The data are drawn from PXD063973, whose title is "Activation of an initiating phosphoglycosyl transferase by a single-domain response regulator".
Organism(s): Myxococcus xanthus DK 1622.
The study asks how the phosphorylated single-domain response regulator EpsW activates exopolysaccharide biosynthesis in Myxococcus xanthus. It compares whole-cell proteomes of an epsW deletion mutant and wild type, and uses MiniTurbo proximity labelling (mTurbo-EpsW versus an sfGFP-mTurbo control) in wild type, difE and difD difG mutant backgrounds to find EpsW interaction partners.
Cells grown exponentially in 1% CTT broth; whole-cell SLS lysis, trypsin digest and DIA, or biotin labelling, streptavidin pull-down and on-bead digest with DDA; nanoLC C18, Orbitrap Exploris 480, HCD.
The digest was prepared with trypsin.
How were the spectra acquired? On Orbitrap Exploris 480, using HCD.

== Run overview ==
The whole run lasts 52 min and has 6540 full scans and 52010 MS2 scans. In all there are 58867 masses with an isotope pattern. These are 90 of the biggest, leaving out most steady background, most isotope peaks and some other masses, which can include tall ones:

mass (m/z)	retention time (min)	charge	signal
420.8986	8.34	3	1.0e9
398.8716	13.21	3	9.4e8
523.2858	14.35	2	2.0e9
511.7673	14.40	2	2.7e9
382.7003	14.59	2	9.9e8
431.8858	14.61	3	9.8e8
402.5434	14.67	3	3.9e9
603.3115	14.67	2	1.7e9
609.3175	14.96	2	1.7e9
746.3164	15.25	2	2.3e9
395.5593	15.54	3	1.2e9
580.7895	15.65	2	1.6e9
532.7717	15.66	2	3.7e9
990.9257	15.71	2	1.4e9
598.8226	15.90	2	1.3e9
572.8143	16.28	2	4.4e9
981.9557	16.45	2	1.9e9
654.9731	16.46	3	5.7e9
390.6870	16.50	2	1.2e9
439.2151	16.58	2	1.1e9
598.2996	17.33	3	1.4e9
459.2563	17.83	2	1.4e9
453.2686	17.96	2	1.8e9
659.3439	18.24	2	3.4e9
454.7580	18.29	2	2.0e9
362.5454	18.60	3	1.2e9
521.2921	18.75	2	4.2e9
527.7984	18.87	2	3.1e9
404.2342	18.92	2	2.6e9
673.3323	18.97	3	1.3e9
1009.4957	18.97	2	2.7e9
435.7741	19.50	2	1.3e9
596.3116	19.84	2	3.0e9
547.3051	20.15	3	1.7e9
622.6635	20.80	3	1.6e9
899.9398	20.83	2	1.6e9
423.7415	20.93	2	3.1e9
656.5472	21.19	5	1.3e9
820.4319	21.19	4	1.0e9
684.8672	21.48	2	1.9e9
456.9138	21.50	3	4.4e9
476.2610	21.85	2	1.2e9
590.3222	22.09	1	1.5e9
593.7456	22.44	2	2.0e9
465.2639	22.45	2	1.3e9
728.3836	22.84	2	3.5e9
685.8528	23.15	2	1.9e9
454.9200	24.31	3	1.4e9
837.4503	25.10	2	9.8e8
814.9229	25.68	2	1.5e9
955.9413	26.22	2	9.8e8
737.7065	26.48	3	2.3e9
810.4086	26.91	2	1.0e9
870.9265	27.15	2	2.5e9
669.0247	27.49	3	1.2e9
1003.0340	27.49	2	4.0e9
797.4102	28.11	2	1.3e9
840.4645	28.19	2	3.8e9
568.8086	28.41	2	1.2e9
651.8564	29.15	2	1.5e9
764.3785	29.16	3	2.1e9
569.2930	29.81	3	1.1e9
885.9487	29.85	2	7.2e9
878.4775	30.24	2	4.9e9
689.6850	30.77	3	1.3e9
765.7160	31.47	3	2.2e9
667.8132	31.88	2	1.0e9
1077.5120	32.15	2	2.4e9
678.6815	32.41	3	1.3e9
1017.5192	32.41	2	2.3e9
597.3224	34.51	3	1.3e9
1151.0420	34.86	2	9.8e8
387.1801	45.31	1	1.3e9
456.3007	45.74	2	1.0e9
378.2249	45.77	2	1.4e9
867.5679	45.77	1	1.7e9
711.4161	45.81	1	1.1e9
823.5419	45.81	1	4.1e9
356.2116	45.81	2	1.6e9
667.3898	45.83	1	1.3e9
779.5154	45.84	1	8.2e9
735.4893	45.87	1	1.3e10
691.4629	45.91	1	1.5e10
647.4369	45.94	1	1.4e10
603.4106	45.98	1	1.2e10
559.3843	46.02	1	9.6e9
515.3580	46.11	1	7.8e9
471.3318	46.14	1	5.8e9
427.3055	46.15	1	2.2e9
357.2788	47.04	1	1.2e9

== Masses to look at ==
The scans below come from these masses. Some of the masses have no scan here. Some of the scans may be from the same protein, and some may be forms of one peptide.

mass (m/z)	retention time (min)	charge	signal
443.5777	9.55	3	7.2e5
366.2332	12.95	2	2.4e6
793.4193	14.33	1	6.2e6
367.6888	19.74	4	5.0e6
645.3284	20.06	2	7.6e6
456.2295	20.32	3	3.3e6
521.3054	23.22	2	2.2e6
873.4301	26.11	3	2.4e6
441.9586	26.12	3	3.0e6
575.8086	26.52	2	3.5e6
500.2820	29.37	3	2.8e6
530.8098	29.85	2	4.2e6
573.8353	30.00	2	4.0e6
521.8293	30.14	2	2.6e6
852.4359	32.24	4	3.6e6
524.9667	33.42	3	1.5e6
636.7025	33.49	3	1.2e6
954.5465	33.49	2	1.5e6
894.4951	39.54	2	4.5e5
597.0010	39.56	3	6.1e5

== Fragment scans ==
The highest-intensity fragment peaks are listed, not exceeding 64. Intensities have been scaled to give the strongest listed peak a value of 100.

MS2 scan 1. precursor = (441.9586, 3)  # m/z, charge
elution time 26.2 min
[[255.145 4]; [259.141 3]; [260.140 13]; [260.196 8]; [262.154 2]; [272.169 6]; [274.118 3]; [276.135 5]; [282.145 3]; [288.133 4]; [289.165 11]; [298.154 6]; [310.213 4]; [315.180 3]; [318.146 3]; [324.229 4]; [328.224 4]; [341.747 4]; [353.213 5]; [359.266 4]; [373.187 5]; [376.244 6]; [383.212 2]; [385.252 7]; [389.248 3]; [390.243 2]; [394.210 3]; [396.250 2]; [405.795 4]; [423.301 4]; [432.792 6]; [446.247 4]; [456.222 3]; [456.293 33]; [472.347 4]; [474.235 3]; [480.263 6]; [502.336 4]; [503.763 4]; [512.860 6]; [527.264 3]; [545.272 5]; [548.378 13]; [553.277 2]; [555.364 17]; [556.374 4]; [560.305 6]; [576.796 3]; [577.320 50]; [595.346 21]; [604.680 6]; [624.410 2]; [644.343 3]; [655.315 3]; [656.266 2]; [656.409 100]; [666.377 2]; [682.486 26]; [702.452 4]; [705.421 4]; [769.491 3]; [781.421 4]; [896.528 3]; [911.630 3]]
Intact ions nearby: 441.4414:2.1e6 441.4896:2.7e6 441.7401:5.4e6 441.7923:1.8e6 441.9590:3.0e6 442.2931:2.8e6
Proposed sequence: EVALTKPIIVIK
Reliability: 99%
Protein: Acetyltransferase, GNAT family (MXAN_4576, Q1D3M9)
Assignments:
| m/z | ion |
|---|---|
| 260.196 | y2 |
| 359.266 | y3 |
| 472.347 | y4 |
| 682.486 | y6 |
| 341.747 | y6(2+) |
| 405.795 | y7(2+) |
| 911.630 | y8 |
| 512.860 | y9(2+) |
| 548.378 | y10(2+) |
| 282.145 | b3-H2O |
Another precursor seems to contribute: APFQTVLDWKPPHAR, charge 4, m/z 441.49; its peaks: y3 383.212, b5 545.272, y5 577.320, b6 644.343

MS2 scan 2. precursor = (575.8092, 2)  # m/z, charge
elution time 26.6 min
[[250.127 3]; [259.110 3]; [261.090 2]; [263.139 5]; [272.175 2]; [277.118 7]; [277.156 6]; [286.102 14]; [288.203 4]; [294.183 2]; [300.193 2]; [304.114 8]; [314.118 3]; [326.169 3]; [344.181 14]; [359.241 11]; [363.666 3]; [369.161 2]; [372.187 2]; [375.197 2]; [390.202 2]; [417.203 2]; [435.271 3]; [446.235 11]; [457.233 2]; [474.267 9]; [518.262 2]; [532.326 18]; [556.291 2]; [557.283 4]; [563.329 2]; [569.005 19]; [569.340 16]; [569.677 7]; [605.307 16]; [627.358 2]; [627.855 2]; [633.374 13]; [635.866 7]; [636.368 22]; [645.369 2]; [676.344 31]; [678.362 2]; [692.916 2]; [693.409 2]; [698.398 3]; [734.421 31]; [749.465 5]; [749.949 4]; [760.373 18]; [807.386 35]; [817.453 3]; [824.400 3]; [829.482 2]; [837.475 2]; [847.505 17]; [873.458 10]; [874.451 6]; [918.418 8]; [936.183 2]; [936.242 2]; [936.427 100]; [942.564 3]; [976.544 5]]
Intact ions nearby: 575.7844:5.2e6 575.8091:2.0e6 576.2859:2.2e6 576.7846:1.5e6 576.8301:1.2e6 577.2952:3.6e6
Proposed sequence: SSELTTPFLR
Reliability: 99%
Protein: Oxygen-dependent FAD-linked oxidoreductase (MXAN_6144, Q1CZ98)
Assignments:
| m/z | ion |
|---|---|
| 288.203 | y2 |
| 435.271 | y3 |
| 532.326 | y4 |
| 633.374 | y5 |
| 734.421 | y6 |
| 847.505 | y7 |
| 976.544 | y8 |
| 304.114 | b3 |
| 417.203 | b4 |
| 286.102 | b3-H2O |
Another precursor seems to contribute: TIEMAMDALR, charge 2, m/z 575.78; its peaks: b3 344.181, y3 359.241, y4 474.267, y5 605.307, y6 676.344, y7 807.386, y8 936.427

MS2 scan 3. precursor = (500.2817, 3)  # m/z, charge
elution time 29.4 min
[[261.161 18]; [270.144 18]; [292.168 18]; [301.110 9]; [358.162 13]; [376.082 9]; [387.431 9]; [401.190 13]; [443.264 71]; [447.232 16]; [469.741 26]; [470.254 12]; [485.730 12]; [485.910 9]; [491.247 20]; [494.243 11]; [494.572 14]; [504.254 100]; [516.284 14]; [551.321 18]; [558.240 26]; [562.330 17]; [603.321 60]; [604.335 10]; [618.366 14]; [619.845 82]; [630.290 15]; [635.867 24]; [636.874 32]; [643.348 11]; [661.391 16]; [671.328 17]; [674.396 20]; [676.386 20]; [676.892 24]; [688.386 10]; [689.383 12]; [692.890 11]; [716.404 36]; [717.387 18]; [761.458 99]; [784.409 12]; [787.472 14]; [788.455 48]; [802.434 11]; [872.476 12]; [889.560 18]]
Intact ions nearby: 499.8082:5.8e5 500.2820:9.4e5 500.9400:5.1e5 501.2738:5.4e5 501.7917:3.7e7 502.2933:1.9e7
Proposed sequence: FLDAYKPIFASVK
Reliability: 99%
Protein: D-aminopeptidase (dmpA, Q1D4Z9)
Assignments:
| m/z | ion |
|---|---|
| 551.321 | y5 |
| 761.458 | y7 |
| 889.560 | y8 |
| 562.330 | y10(2+) |
| 619.845 | y11(2+) |
| 676.386 | y12(2+) |
| 261.161 | b2 |
| 516.284 | internal PIFAS |
| 676.892 | y12(2+) 13C |

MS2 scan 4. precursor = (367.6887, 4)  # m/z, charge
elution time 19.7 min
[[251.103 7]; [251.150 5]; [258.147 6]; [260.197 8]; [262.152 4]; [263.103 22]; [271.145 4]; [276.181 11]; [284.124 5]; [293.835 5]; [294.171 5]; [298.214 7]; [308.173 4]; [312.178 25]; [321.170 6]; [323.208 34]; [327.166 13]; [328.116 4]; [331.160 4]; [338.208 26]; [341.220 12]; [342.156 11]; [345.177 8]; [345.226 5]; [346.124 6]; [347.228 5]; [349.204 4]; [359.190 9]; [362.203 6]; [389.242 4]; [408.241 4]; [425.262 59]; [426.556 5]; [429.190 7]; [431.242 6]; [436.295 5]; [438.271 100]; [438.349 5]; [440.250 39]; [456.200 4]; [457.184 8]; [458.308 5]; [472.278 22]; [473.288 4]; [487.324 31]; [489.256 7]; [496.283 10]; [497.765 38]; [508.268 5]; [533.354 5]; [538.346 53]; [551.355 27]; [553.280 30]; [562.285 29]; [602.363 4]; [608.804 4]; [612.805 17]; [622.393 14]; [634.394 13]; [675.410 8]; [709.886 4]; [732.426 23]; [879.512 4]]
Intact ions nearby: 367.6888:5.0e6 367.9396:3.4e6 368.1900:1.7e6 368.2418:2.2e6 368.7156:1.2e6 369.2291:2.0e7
Proposed sequence: TAATEDFGHILHR
Reliability: 99%
Protein: Oxygen-dependent FAD-linked oxidoreductase (MXAN_6144, Q1CZ98)
Assignments:
| m/z | ion |
|---|---|
| 312.178 | y2 |
| 425.262 | y3 |
| 538.346 | y4 |
| 675.410 | y5 |
| 338.208 | y5(2+) |
| 732.426 | y6 |
| 440.250 | y7(2+) |
| 293.835 | y7(3+) |
| 497.765 | y8(2+) |
| 562.285 | y9(2+) |
| 612.805 | y10(2+) |
| 345.177 | b4 |
| 408.241 | y3-NH3 |
| 489.256 | y8-NH3(2+) |
| 553.280 | y9-H2O(2+) |
| 327.166 | b4-H2O |
| 251.150 | internal HI |
| 263.103 | internal DF |
| 308.173 | internal GHI |
| 328.116 | internal TED-H2O |
| 342.156 | internal FGH |
| 346.124 | internal TED |
| 457.184 | internal DFGH |
| 294.171 | y7(3+) 13C |

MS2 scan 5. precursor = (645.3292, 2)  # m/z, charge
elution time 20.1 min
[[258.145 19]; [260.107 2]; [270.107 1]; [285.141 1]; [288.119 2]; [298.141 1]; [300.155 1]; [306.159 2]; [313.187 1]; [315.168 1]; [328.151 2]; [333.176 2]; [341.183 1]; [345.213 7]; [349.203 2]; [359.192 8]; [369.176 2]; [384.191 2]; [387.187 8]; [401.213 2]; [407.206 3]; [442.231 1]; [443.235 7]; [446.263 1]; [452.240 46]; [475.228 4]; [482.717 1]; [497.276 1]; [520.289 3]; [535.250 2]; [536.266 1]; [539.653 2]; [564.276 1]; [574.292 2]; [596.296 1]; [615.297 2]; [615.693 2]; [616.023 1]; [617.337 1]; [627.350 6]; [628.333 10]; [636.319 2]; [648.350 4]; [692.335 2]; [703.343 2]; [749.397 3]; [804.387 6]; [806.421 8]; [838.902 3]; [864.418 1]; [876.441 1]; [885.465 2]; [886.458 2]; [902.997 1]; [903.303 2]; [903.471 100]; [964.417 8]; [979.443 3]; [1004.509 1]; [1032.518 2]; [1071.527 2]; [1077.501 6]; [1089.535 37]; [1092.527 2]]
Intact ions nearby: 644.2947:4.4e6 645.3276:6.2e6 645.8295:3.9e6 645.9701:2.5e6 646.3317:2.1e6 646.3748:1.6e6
Proposed sequence: VLLC[+57.0215]TEVGGEGR
Reliability: 90%
Protein: RNA polymerase-associated protein RapA (MXAN_0737, Q1DEC0)
Assignments:
| m/z | ion |
|---|---|
| 475.228 | y5 |
| 574.292 | y6 |
| 703.343 | y7 |
| 804.387 | y8 |
| 964.417 | y9 |
| 482.717 | y9(2+) |
| 1077.501 | y10 |
| 636.319 | prec-H2O(2+) |

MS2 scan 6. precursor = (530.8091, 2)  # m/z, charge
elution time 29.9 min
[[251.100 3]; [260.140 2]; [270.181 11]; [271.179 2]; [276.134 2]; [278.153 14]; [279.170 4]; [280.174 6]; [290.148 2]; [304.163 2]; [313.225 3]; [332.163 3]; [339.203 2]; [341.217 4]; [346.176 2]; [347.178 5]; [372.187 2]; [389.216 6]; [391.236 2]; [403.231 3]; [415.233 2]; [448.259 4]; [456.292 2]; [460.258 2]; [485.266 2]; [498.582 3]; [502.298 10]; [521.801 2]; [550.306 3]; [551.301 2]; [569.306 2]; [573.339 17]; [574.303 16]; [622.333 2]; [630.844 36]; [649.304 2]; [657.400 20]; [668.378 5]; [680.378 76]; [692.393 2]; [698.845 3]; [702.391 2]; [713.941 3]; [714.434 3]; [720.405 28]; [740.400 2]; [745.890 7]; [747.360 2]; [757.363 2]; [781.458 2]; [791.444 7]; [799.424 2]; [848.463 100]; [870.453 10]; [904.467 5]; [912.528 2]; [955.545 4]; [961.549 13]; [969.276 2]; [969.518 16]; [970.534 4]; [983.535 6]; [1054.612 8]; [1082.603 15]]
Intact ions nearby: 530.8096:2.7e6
Proposed sequence: VLGAFALVDR
Reliability: 99%
Protein: Orotate phosphoribosyltransferase (pyrE, Q1D3H4)
Assignments:
| m/z | ion |
|---|---|
| 290.148 | y2 |
| 389.216 | y3 |
| 502.298 | y4 |
| 573.339 | y5 |
| 720.405 | y6 |
| 791.444 | y7 |
| 848.463 | y8 |
| 961.549 | y9 |
| 270.181 | b3 |
| 341.217 | b4 |
| 372.187 | y3-NH3 |
| 485.266 | y4-NH3 |
| 702.391 | y6-H2O |
| 313.225 | a4 |
| 521.801 | prec-H2O(2+) |
| 276.134 | internal GAF |
Another precursor seems to contribute: TMVISRPDLMGLMK, charge 3, m/z 531.28; its peaks: y2 278.153, b3 332.163, y3 391.236, y4 448.259, y8 904.467

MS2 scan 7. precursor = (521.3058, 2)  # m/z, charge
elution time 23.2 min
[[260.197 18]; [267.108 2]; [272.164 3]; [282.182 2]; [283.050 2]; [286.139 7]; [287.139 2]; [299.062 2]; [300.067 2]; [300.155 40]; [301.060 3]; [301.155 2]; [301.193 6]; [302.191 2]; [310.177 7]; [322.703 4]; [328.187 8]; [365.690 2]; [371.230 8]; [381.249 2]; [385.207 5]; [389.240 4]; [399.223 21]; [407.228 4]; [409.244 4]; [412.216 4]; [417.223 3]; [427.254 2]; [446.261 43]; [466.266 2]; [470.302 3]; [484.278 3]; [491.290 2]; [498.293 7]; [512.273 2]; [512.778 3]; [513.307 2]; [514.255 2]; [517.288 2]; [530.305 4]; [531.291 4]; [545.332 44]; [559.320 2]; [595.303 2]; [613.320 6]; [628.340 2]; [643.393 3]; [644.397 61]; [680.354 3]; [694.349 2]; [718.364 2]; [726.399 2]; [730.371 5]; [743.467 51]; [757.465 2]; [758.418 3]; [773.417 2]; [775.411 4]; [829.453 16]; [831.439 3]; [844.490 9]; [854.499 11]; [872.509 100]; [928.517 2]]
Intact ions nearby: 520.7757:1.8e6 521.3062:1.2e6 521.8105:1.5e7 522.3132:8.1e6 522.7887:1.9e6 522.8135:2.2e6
Proposed sequence: IVADILAGNR
Reliability: 90%
Protein: Acetyltransferase, GNAT family (MXAN_4576, Q1D3M9)
Assignments:
| m/z | ion |
|---|---|
| 417.223 | y4 |
| 530.305 | y5 |
| 643.393 | y6 |
| 758.418 | y7 |
| 829.453 | y8 |
| 928.517 | y9 |
| 399.223 | b4 |
| 371.230 | a4 |

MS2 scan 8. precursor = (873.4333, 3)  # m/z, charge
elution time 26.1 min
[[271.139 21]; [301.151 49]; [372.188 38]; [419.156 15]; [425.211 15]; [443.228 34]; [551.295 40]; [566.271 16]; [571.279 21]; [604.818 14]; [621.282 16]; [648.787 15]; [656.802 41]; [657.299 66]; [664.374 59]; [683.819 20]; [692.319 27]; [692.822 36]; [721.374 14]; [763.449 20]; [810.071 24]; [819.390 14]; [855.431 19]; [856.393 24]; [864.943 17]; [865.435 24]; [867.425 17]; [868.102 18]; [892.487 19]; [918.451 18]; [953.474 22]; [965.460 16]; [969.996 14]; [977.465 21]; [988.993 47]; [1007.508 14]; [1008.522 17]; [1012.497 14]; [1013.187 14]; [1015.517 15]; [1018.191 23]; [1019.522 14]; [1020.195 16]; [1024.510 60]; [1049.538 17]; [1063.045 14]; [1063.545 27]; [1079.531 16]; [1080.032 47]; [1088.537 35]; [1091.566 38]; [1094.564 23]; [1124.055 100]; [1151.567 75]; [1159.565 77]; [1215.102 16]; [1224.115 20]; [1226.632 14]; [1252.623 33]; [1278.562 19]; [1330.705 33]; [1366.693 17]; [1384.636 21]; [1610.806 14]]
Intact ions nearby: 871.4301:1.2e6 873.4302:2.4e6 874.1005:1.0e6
Proposed sequence: TAQAAQAAASHTGSLTGSDEVLSAAFR
Reliability: 99%
Protein: Acetyltransferase, GNAT family (MXAN_4576, Q1D3M9)
Assignments:
| m/z | ion |
|---|---|
| 551.295 | y5 |
| 664.374 | y6 |
| 763.449 | y7 |
| 892.487 | y8 |
| 1007.508 | y9 |
| 1094.564 | y10 |
| 1151.567 | y11 |
| 1252.623 | y12 |
| 1610.806 | y16 |
| 953.474 | y19(2+) |
| 988.993 | y20(2+) |
| 1024.510 | y21(2+) |
| 1088.537 | y22(2+) |
| 1124.055 | y23(2+) |
| 1159.565 | y24(2+) |
| 301.151 | b3 |
| 372.188 | b4 |
| 443.228 | b5 |
| 571.279 | b6 |
| 1366.693 | b15 |
| 865.435 | y17-H2O(2+) |
| 1015.517 | y21-H2O(2+) |
| 1079.531 | y22-H2O(2+) |
| 1080.032 | y22-NH3(2+) |
| 1215.102 | y25-NH3(2+) |
| 425.211 | b5-H2O |
| 867.425 | prec-H2O(3+) |
| 271.139 | internal AQA |

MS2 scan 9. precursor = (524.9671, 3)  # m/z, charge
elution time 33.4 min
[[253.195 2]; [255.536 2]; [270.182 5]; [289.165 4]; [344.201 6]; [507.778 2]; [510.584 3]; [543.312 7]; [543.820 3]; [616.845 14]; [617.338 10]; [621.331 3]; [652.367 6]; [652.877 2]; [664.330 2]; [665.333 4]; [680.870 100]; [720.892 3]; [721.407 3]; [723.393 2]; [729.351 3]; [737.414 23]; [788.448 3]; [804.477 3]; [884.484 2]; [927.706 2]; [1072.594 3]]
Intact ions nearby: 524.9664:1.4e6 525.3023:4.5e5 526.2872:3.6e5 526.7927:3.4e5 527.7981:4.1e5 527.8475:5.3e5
Proposed sequence: VLGAFALVDRLEGGR
Reliability: 99%
Protein: Orotate phosphoribosyltransferase (pyrE, Q1D3H4)
Assignments:
| m/z | ion |
|---|---|
| 289.165 | y3 |
| 344.201 | y6(2+) |
| 543.312 | y10(2+) |
| 616.845 | y11(2+) |
| 652.367 | y12(2+) |
| 680.870 | y13(2+) |
| 737.414 | y14(2+) |
| 270.182 | b3 |

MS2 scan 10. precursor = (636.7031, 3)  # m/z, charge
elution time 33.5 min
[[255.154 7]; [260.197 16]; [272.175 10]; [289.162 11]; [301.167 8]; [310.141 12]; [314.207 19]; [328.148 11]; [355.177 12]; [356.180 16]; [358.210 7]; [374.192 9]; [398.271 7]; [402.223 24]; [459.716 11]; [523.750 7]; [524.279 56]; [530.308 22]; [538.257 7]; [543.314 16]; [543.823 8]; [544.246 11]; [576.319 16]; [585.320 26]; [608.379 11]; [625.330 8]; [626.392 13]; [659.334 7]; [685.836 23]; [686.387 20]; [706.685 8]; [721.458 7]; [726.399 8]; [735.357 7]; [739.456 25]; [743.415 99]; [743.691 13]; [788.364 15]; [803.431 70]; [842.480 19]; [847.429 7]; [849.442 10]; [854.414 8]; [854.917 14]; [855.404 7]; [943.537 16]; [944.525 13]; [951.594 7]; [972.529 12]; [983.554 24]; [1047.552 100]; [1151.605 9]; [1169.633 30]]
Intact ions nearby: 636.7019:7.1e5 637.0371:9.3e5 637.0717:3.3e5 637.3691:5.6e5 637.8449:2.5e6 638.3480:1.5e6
Proposed sequence: TLVLAAGLPETVGGVQLNR
Reliability: 99%
Protein: Acetyl-CoA acetyltransferase family protein (MXAN_6988, Q1CWX1)
Assignments:
| m/z | ion |
|---|---|
| 289.162 | y2 |
| 530.308 | y4 |
| 686.387 | y6 |
| 743.415 | y7 |
| 842.480 | y8 |
| 943.537 | y9 |
| 1169.633 | y11 |
| 585.320 | y11(2+) |
| 314.207 | b3 |
| 626.392 | b7 |
| 726.399 | y7-NH3 |
| 1151.605 | y11-H2O |
| 576.319 | y11-H2O(2+) |
| 608.379 | b7-H2O |
| 721.458 | b8-H2O |

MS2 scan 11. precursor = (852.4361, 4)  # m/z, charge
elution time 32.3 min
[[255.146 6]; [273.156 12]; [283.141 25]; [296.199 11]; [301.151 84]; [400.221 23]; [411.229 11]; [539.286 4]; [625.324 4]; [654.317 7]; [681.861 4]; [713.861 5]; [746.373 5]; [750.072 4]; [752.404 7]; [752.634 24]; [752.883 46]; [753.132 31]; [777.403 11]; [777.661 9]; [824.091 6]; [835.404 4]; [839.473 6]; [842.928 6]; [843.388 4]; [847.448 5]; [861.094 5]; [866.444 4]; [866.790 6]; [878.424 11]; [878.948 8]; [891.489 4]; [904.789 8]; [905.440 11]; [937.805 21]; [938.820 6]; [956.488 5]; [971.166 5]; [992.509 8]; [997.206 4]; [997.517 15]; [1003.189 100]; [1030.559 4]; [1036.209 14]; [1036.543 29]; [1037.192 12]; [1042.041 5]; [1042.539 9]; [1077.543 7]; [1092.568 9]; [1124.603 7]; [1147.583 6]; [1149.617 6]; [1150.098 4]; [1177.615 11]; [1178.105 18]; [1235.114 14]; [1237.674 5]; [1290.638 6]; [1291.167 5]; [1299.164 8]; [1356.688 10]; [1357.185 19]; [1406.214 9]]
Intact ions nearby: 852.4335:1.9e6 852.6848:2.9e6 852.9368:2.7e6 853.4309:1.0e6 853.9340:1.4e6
Proposed sequence: NSVVPVVDQN[+0.9840]GLTVLDHDELMRPDSTVASLGK
Reliability: 85%
Protein: Acetyl-CoA acetyltransferase family protein (MXAN_6988, Q1CWX1)
Assignments:
| m/z | ion |
|---|---|
| 752.404 | y14(2+) |
| 992.509 | y18(2+) |
| 1042.041 | y19(2+) |
| 1092.568 | y20(2+) |
| 1177.615 | y22(2+) |
| 1235.114 | y23(2+) |
| 1299.164 | y24(2+) |
| 866.444 | y24(3+) |
| 1356.688 | y25(2+) |
| 904.789 | y25(3+) |
| 1406.214 | y26(2+) |
| 937.805 | y26(3+) |
| 1003.189 | y28(3+) |
| 1036.209 | y29(3+) |
| 777.403 | y29(4+) |
| 301.151 | b3 |
| 400.221 | b4 |
| 1290.638 | y24-NH3(2+) |
| 283.141 | b3-H2O |
| 273.156 | a3 |
| 296.199 | internal VVP |
| 411.229 | internal PVVD |
| 539.286 | internal PVVDQ |
| 654.317 | internal PVVDQN[+0.9840] |
| 1036.543 | y29(3+) 13C |
| 1042.539 | y19(2+) 13C |
| 1357.185 | y25(2+) 13C |

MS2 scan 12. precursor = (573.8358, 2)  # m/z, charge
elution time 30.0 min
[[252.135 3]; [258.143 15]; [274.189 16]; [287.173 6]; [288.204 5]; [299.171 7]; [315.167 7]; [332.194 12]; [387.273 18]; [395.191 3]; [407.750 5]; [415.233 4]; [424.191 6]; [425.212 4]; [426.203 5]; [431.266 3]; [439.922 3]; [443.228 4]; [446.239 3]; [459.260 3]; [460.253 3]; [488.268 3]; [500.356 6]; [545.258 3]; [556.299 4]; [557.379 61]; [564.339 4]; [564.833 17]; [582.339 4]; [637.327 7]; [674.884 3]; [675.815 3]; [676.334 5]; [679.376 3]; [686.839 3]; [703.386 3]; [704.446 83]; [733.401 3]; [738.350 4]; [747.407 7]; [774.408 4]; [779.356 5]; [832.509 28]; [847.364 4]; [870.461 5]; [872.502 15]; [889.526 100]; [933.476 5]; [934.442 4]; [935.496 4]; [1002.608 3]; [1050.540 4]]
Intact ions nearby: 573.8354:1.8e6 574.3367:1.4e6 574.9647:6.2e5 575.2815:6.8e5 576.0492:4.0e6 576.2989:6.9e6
Proposed sequence: SGLGQFGIIVR
Reliability: 99%
Protein: Oxygen-dependent FAD-linked oxidoreductase (MXAN_6144, Q1CZ98)
Assignments:
| m/z | ion |
|---|---|
| 274.189 | y2 |
| 387.273 | y3 |
| 500.356 | y4 |
| 557.379 | y5 |
| 704.446 | y6 |
| 832.509 | y7 |
| 889.526 | y8 |
| 1002.608 | y9 |
| 258.143 | b3 |
| 315.167 | b4 |
| 443.228 | b5 |
| 872.502 | y8-NH3 |
| 425.212 | b5-H2O |
| 426.203 | b5-NH3 |
| 287.173 | a4 |
| 415.233 | a5 |
| 564.833 | prec-H2O(2+) |
| 299.171 | internal LGQ |
| 431.266 | internal FGII |
| 446.239 | internal LGQF |

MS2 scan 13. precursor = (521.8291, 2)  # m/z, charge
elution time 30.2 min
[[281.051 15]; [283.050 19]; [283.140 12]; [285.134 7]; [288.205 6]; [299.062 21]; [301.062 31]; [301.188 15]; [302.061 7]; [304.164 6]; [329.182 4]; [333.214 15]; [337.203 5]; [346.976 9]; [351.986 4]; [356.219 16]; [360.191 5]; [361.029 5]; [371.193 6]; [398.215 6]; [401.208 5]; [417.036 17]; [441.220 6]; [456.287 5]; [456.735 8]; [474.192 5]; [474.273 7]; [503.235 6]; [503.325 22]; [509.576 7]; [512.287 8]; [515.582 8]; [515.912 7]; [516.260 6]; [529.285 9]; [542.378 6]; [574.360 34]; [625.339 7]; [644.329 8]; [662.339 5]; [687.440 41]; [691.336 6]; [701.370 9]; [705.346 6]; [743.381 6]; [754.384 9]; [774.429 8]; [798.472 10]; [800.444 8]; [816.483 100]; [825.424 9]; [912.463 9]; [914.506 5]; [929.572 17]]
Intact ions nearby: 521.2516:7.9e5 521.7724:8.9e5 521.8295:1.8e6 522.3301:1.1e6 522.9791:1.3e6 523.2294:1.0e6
Proposed sequence: LLEIAGLSVK
Reliability: 99%
Protein: Acetyl-CoA acetyltransferase family protein (MXAN_6988, Q1CWX1)
Assignments:
| m/z | ion |
|---|---|
| 333.214 | y3 |
| 503.325 | y5 |
| 574.360 | y6 |
| 687.440 | y7 |
| 816.483 | y8 |
| 929.572 | y9 |
| 356.219 | b3 |
| 798.472 | y8-H2O |
| 456.287 | y9-H2O(2+) |
| 329.182 | internal AGLS |
| 371.193 | internal EIAG |

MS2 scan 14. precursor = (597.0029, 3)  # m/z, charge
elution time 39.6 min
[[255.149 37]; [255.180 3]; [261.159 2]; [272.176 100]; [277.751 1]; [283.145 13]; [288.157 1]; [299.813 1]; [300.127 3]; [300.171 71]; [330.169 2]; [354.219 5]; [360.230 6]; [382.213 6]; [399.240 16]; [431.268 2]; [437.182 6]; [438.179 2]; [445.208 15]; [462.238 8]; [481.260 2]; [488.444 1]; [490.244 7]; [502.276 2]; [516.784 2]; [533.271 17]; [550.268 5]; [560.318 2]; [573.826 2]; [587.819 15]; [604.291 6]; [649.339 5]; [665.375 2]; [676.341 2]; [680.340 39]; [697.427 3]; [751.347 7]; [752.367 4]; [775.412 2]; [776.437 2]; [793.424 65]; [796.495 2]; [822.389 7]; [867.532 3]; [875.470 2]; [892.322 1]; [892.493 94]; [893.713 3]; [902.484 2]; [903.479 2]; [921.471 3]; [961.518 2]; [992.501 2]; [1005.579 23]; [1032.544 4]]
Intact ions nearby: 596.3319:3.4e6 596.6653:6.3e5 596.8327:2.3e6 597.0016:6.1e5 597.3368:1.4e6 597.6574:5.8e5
Proposed sequence: TLLQGALVAVAFNPMSR picked at isotope +1
Reliability: 65%
Protein: Oxygen-dependent FAD-linked oxidoreductase (MXAN_6144, Q1CZ98), if the peptide is right
Assignments:
| m/z | ion |
|---|---|
| 490.244 | y4 |
| 604.291 | y5 |
| 751.347 | y6 |
| 822.389 | y7 |
| 921.471 | y8 |
| 992.501 | y9 |
| 697.427 | b7 |
| 796.495 | b8 |
| 867.532 | b9 |

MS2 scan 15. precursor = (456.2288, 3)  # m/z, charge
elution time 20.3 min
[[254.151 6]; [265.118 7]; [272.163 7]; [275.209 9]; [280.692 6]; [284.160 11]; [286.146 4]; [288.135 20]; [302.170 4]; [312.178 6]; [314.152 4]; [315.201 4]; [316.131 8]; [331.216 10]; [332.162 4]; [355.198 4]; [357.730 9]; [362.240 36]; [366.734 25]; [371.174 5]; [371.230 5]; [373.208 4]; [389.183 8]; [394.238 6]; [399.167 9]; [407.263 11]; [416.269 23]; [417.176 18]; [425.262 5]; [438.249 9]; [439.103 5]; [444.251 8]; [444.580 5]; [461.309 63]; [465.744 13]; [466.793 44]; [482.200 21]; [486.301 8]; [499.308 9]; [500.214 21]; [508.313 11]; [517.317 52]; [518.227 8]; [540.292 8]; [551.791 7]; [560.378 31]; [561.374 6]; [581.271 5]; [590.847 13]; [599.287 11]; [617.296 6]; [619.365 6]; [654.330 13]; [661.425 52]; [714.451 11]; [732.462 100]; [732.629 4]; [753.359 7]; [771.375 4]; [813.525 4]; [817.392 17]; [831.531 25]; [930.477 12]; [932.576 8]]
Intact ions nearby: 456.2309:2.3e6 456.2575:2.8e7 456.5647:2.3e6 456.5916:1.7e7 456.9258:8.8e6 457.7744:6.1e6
Proposed sequence: TYTALYNDLHR
Reliability: 90%
Protein: Oxygen-dependent FAD-linked oxidoreductase (MXAN_6144, Q1CZ98)
Assignments:
| m/z | ion |
|---|---|
| 312.178 | y2 |
| 425.262 | y3 |
| 540.292 | y4 |
| 654.330 | y5 |
| 817.392 | y6 |
| 930.477 | y7 |
| 465.744 | y7(2+) |
| 551.791 | y9(2+) |
| 265.118 | b2 |
Another precursor seems to contribute: EGFTTVATVVSKK, charge 3, m/z 456.26; its peaks: y2 275.209, y3 362.240, y4 461.309, y5 560.378, y6 661.425, y7 732.462, y8 831.531, y9 932.576

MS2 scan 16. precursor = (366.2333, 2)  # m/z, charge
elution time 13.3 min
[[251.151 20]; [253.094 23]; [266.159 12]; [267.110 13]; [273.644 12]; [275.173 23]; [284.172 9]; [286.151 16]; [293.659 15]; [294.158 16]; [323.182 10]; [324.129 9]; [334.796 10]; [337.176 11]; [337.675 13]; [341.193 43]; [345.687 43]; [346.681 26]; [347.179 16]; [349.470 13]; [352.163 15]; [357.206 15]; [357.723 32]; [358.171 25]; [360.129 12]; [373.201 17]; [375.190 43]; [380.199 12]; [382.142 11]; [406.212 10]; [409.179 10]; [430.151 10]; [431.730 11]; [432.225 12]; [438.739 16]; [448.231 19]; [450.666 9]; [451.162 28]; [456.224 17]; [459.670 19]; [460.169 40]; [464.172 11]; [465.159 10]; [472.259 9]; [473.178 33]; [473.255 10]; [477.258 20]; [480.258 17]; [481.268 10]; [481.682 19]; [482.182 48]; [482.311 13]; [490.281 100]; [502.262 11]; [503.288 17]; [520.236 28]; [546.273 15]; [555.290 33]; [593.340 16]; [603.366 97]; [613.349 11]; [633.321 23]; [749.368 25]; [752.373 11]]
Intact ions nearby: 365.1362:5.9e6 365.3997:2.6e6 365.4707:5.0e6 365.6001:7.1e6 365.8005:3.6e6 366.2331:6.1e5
Proposed sequence: unidentified

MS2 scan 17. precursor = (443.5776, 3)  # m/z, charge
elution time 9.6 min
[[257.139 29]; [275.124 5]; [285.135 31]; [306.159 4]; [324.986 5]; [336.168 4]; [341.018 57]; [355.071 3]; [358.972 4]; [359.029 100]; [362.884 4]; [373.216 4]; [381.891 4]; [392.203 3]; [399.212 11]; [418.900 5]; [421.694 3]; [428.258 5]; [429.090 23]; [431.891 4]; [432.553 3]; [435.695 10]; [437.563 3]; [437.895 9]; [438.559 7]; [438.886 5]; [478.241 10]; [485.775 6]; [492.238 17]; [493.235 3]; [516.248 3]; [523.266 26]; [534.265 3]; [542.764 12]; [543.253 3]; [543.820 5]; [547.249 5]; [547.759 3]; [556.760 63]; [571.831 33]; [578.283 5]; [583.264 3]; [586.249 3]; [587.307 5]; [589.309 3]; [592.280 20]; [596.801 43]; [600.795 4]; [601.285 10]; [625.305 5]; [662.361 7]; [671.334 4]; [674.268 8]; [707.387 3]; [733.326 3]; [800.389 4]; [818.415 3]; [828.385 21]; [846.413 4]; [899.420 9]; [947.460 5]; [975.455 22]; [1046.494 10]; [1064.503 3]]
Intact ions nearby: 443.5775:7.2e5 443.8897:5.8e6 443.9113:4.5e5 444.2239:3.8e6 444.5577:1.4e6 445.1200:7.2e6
Proposed sequence: GEGPLRPGHGPVR
Reliability: 30%
Protein: D-aminopeptidase (dmpA, Q1D4Z9), if the peptide is right
Assignments:
| m/z | ion |
|---|---|
| 428.258 | y4 |
| 571.831 | y11(2+) |
| 707.387 | b7 |
| 437.895 | prec-NH3(3+) |

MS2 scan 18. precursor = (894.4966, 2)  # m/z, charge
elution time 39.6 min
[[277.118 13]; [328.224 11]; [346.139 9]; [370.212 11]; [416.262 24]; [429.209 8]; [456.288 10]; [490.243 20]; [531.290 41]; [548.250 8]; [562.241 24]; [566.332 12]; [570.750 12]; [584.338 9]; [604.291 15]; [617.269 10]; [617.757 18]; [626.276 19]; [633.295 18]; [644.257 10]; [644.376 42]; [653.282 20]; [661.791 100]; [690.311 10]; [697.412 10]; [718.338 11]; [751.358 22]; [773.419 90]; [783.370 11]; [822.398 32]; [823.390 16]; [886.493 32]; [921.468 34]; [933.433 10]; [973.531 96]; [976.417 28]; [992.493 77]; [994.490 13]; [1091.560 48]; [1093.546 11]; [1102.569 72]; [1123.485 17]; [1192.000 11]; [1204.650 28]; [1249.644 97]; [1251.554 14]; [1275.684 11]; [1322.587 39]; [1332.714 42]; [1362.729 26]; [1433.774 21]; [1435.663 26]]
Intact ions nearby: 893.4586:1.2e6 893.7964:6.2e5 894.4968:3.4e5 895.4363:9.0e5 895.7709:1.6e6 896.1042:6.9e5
Proposed sequence: TLLQGALVAVAFNPMSR
Reliability: 99%
Protein: Oxygen-dependent FAD-linked oxidoreductase (MXAN_6144, Q1CZ98)
Assignments:
| m/z | ion |
|---|---|
| 490.243 | y4 |
| 604.291 | y5 |
| 751.358 | y6 |
| 822.398 | y7 |
| 921.468 | y8 |
| 992.493 | y9 |
| 1091.560 | y10 |
| 1204.650 | y11 |
| 1275.684 | y12 |
| 1332.714 | y13 |
| 328.224 | b3 |
| 456.288 | b4 |
| 584.338 | b6 |
| 697.412 | b7 |
| 566.332 | b6-H2O |
| 370.212 | internal LQGA |

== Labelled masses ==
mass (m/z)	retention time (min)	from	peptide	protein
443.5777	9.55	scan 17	GEGPLRPGHGPVR (only a guess)	dmpA, if the peptide is right
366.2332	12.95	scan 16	unknown	-
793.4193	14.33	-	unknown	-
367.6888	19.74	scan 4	TAATEDFGHILHR	Oxygen-dependent FAD-linked oxidoreductase (Q1CZ98)
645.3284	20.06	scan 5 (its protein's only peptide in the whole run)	VLLC[+57.0215]TEVGGEGR	RNA polymerase-associated protein RapA (Q1DEC0) (rests on one peptide)
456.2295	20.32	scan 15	TYTALYNDLHR	Oxygen-dependent FAD-linked oxidoreductase (Q1CZ98)
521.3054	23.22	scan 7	IVADILAGNR	Acetyltransferase, GNAT family (Q1D3M9)
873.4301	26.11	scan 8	TAQAAQAAASHTGSLTGSDEVLSAAFR	Acetyltransferase, GNAT family (Q1D3M9)
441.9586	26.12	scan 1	EVALTKPIIVIK	Acetyltransferase, GNAT family (Q1D3M9)
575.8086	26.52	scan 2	SSELTTPFLR	Oxygen-dependent FAD-linked oxidoreductase (Q1CZ98)
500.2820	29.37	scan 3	FLDAYKPIFASVK	dmpA
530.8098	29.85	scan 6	VLGAFALVDR	pyrE
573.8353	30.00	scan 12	SGLGQFGIIVR	Oxygen-dependent FAD-linked oxidoreductase (Q1CZ98)
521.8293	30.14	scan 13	LLEIAGLSVK	Acetyl-CoA acetyltransferase family protein (Q1CWX1)
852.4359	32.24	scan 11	NSVVPVVDQN[+0.9840]GLTVLDHDELMRPDSTVASLGK	Acetyl-CoA acetyltransferase family protein (Q1CWX1)
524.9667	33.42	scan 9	VLGAFALVDRLEGGR	pyrE
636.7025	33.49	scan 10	TLVLAAGLPETVGGVQLNR	Acetyl-CoA acetyltransferase family protein (Q1CWX1)
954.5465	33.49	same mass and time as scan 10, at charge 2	TLVLAAGLPETVGGVQLNR	Acetyl-CoA acetyltransferase family protein (Q1CWX1)
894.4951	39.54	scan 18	TLLQGALVAVAFNPMSR	Oxygen-dependent FAD-linked oxidoreductase (Q1CZ98)
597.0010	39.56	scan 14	TLLQGALVAVAFNPMSR picked at isotope +1 (uncertain)	Oxygen-dependent FAD-linked oxidoreductase (Q1CZ98), if the peptide is right

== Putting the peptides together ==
- Scans 1, 7 and 8: 3 peptides of Acetyltransferase, GNAT family (MXAN_4576, Q1D3M9). These scans cover residues 256-267, 271-297 and 877-886 of its 916 residues.
- Scans 2, 4, 12, 15 and 18: 5 peptides of Oxygen-dependent FAD-linked oxidoreductase (MXAN_6144, Q1CZ98). These scans cover residues 10-26, 54-66, 219-229, 243-253 and 384-393 of its 482 residues. Scan 14 may belong here too.
- Scans 6 and 9: 2 peptides of Orotate phosphoribosyltransferase (pyrE, Q1D3H4). These scans cover residues 153-167 of its 188 residues.
- Scans 10, 11 and 13: 3 peptides of Acetyl-CoA acetyltransferase family protein (MXAN_6988, Q1CWX1). These scans cover residues 72-90, 189-220 and 310-319 of its 403 residues.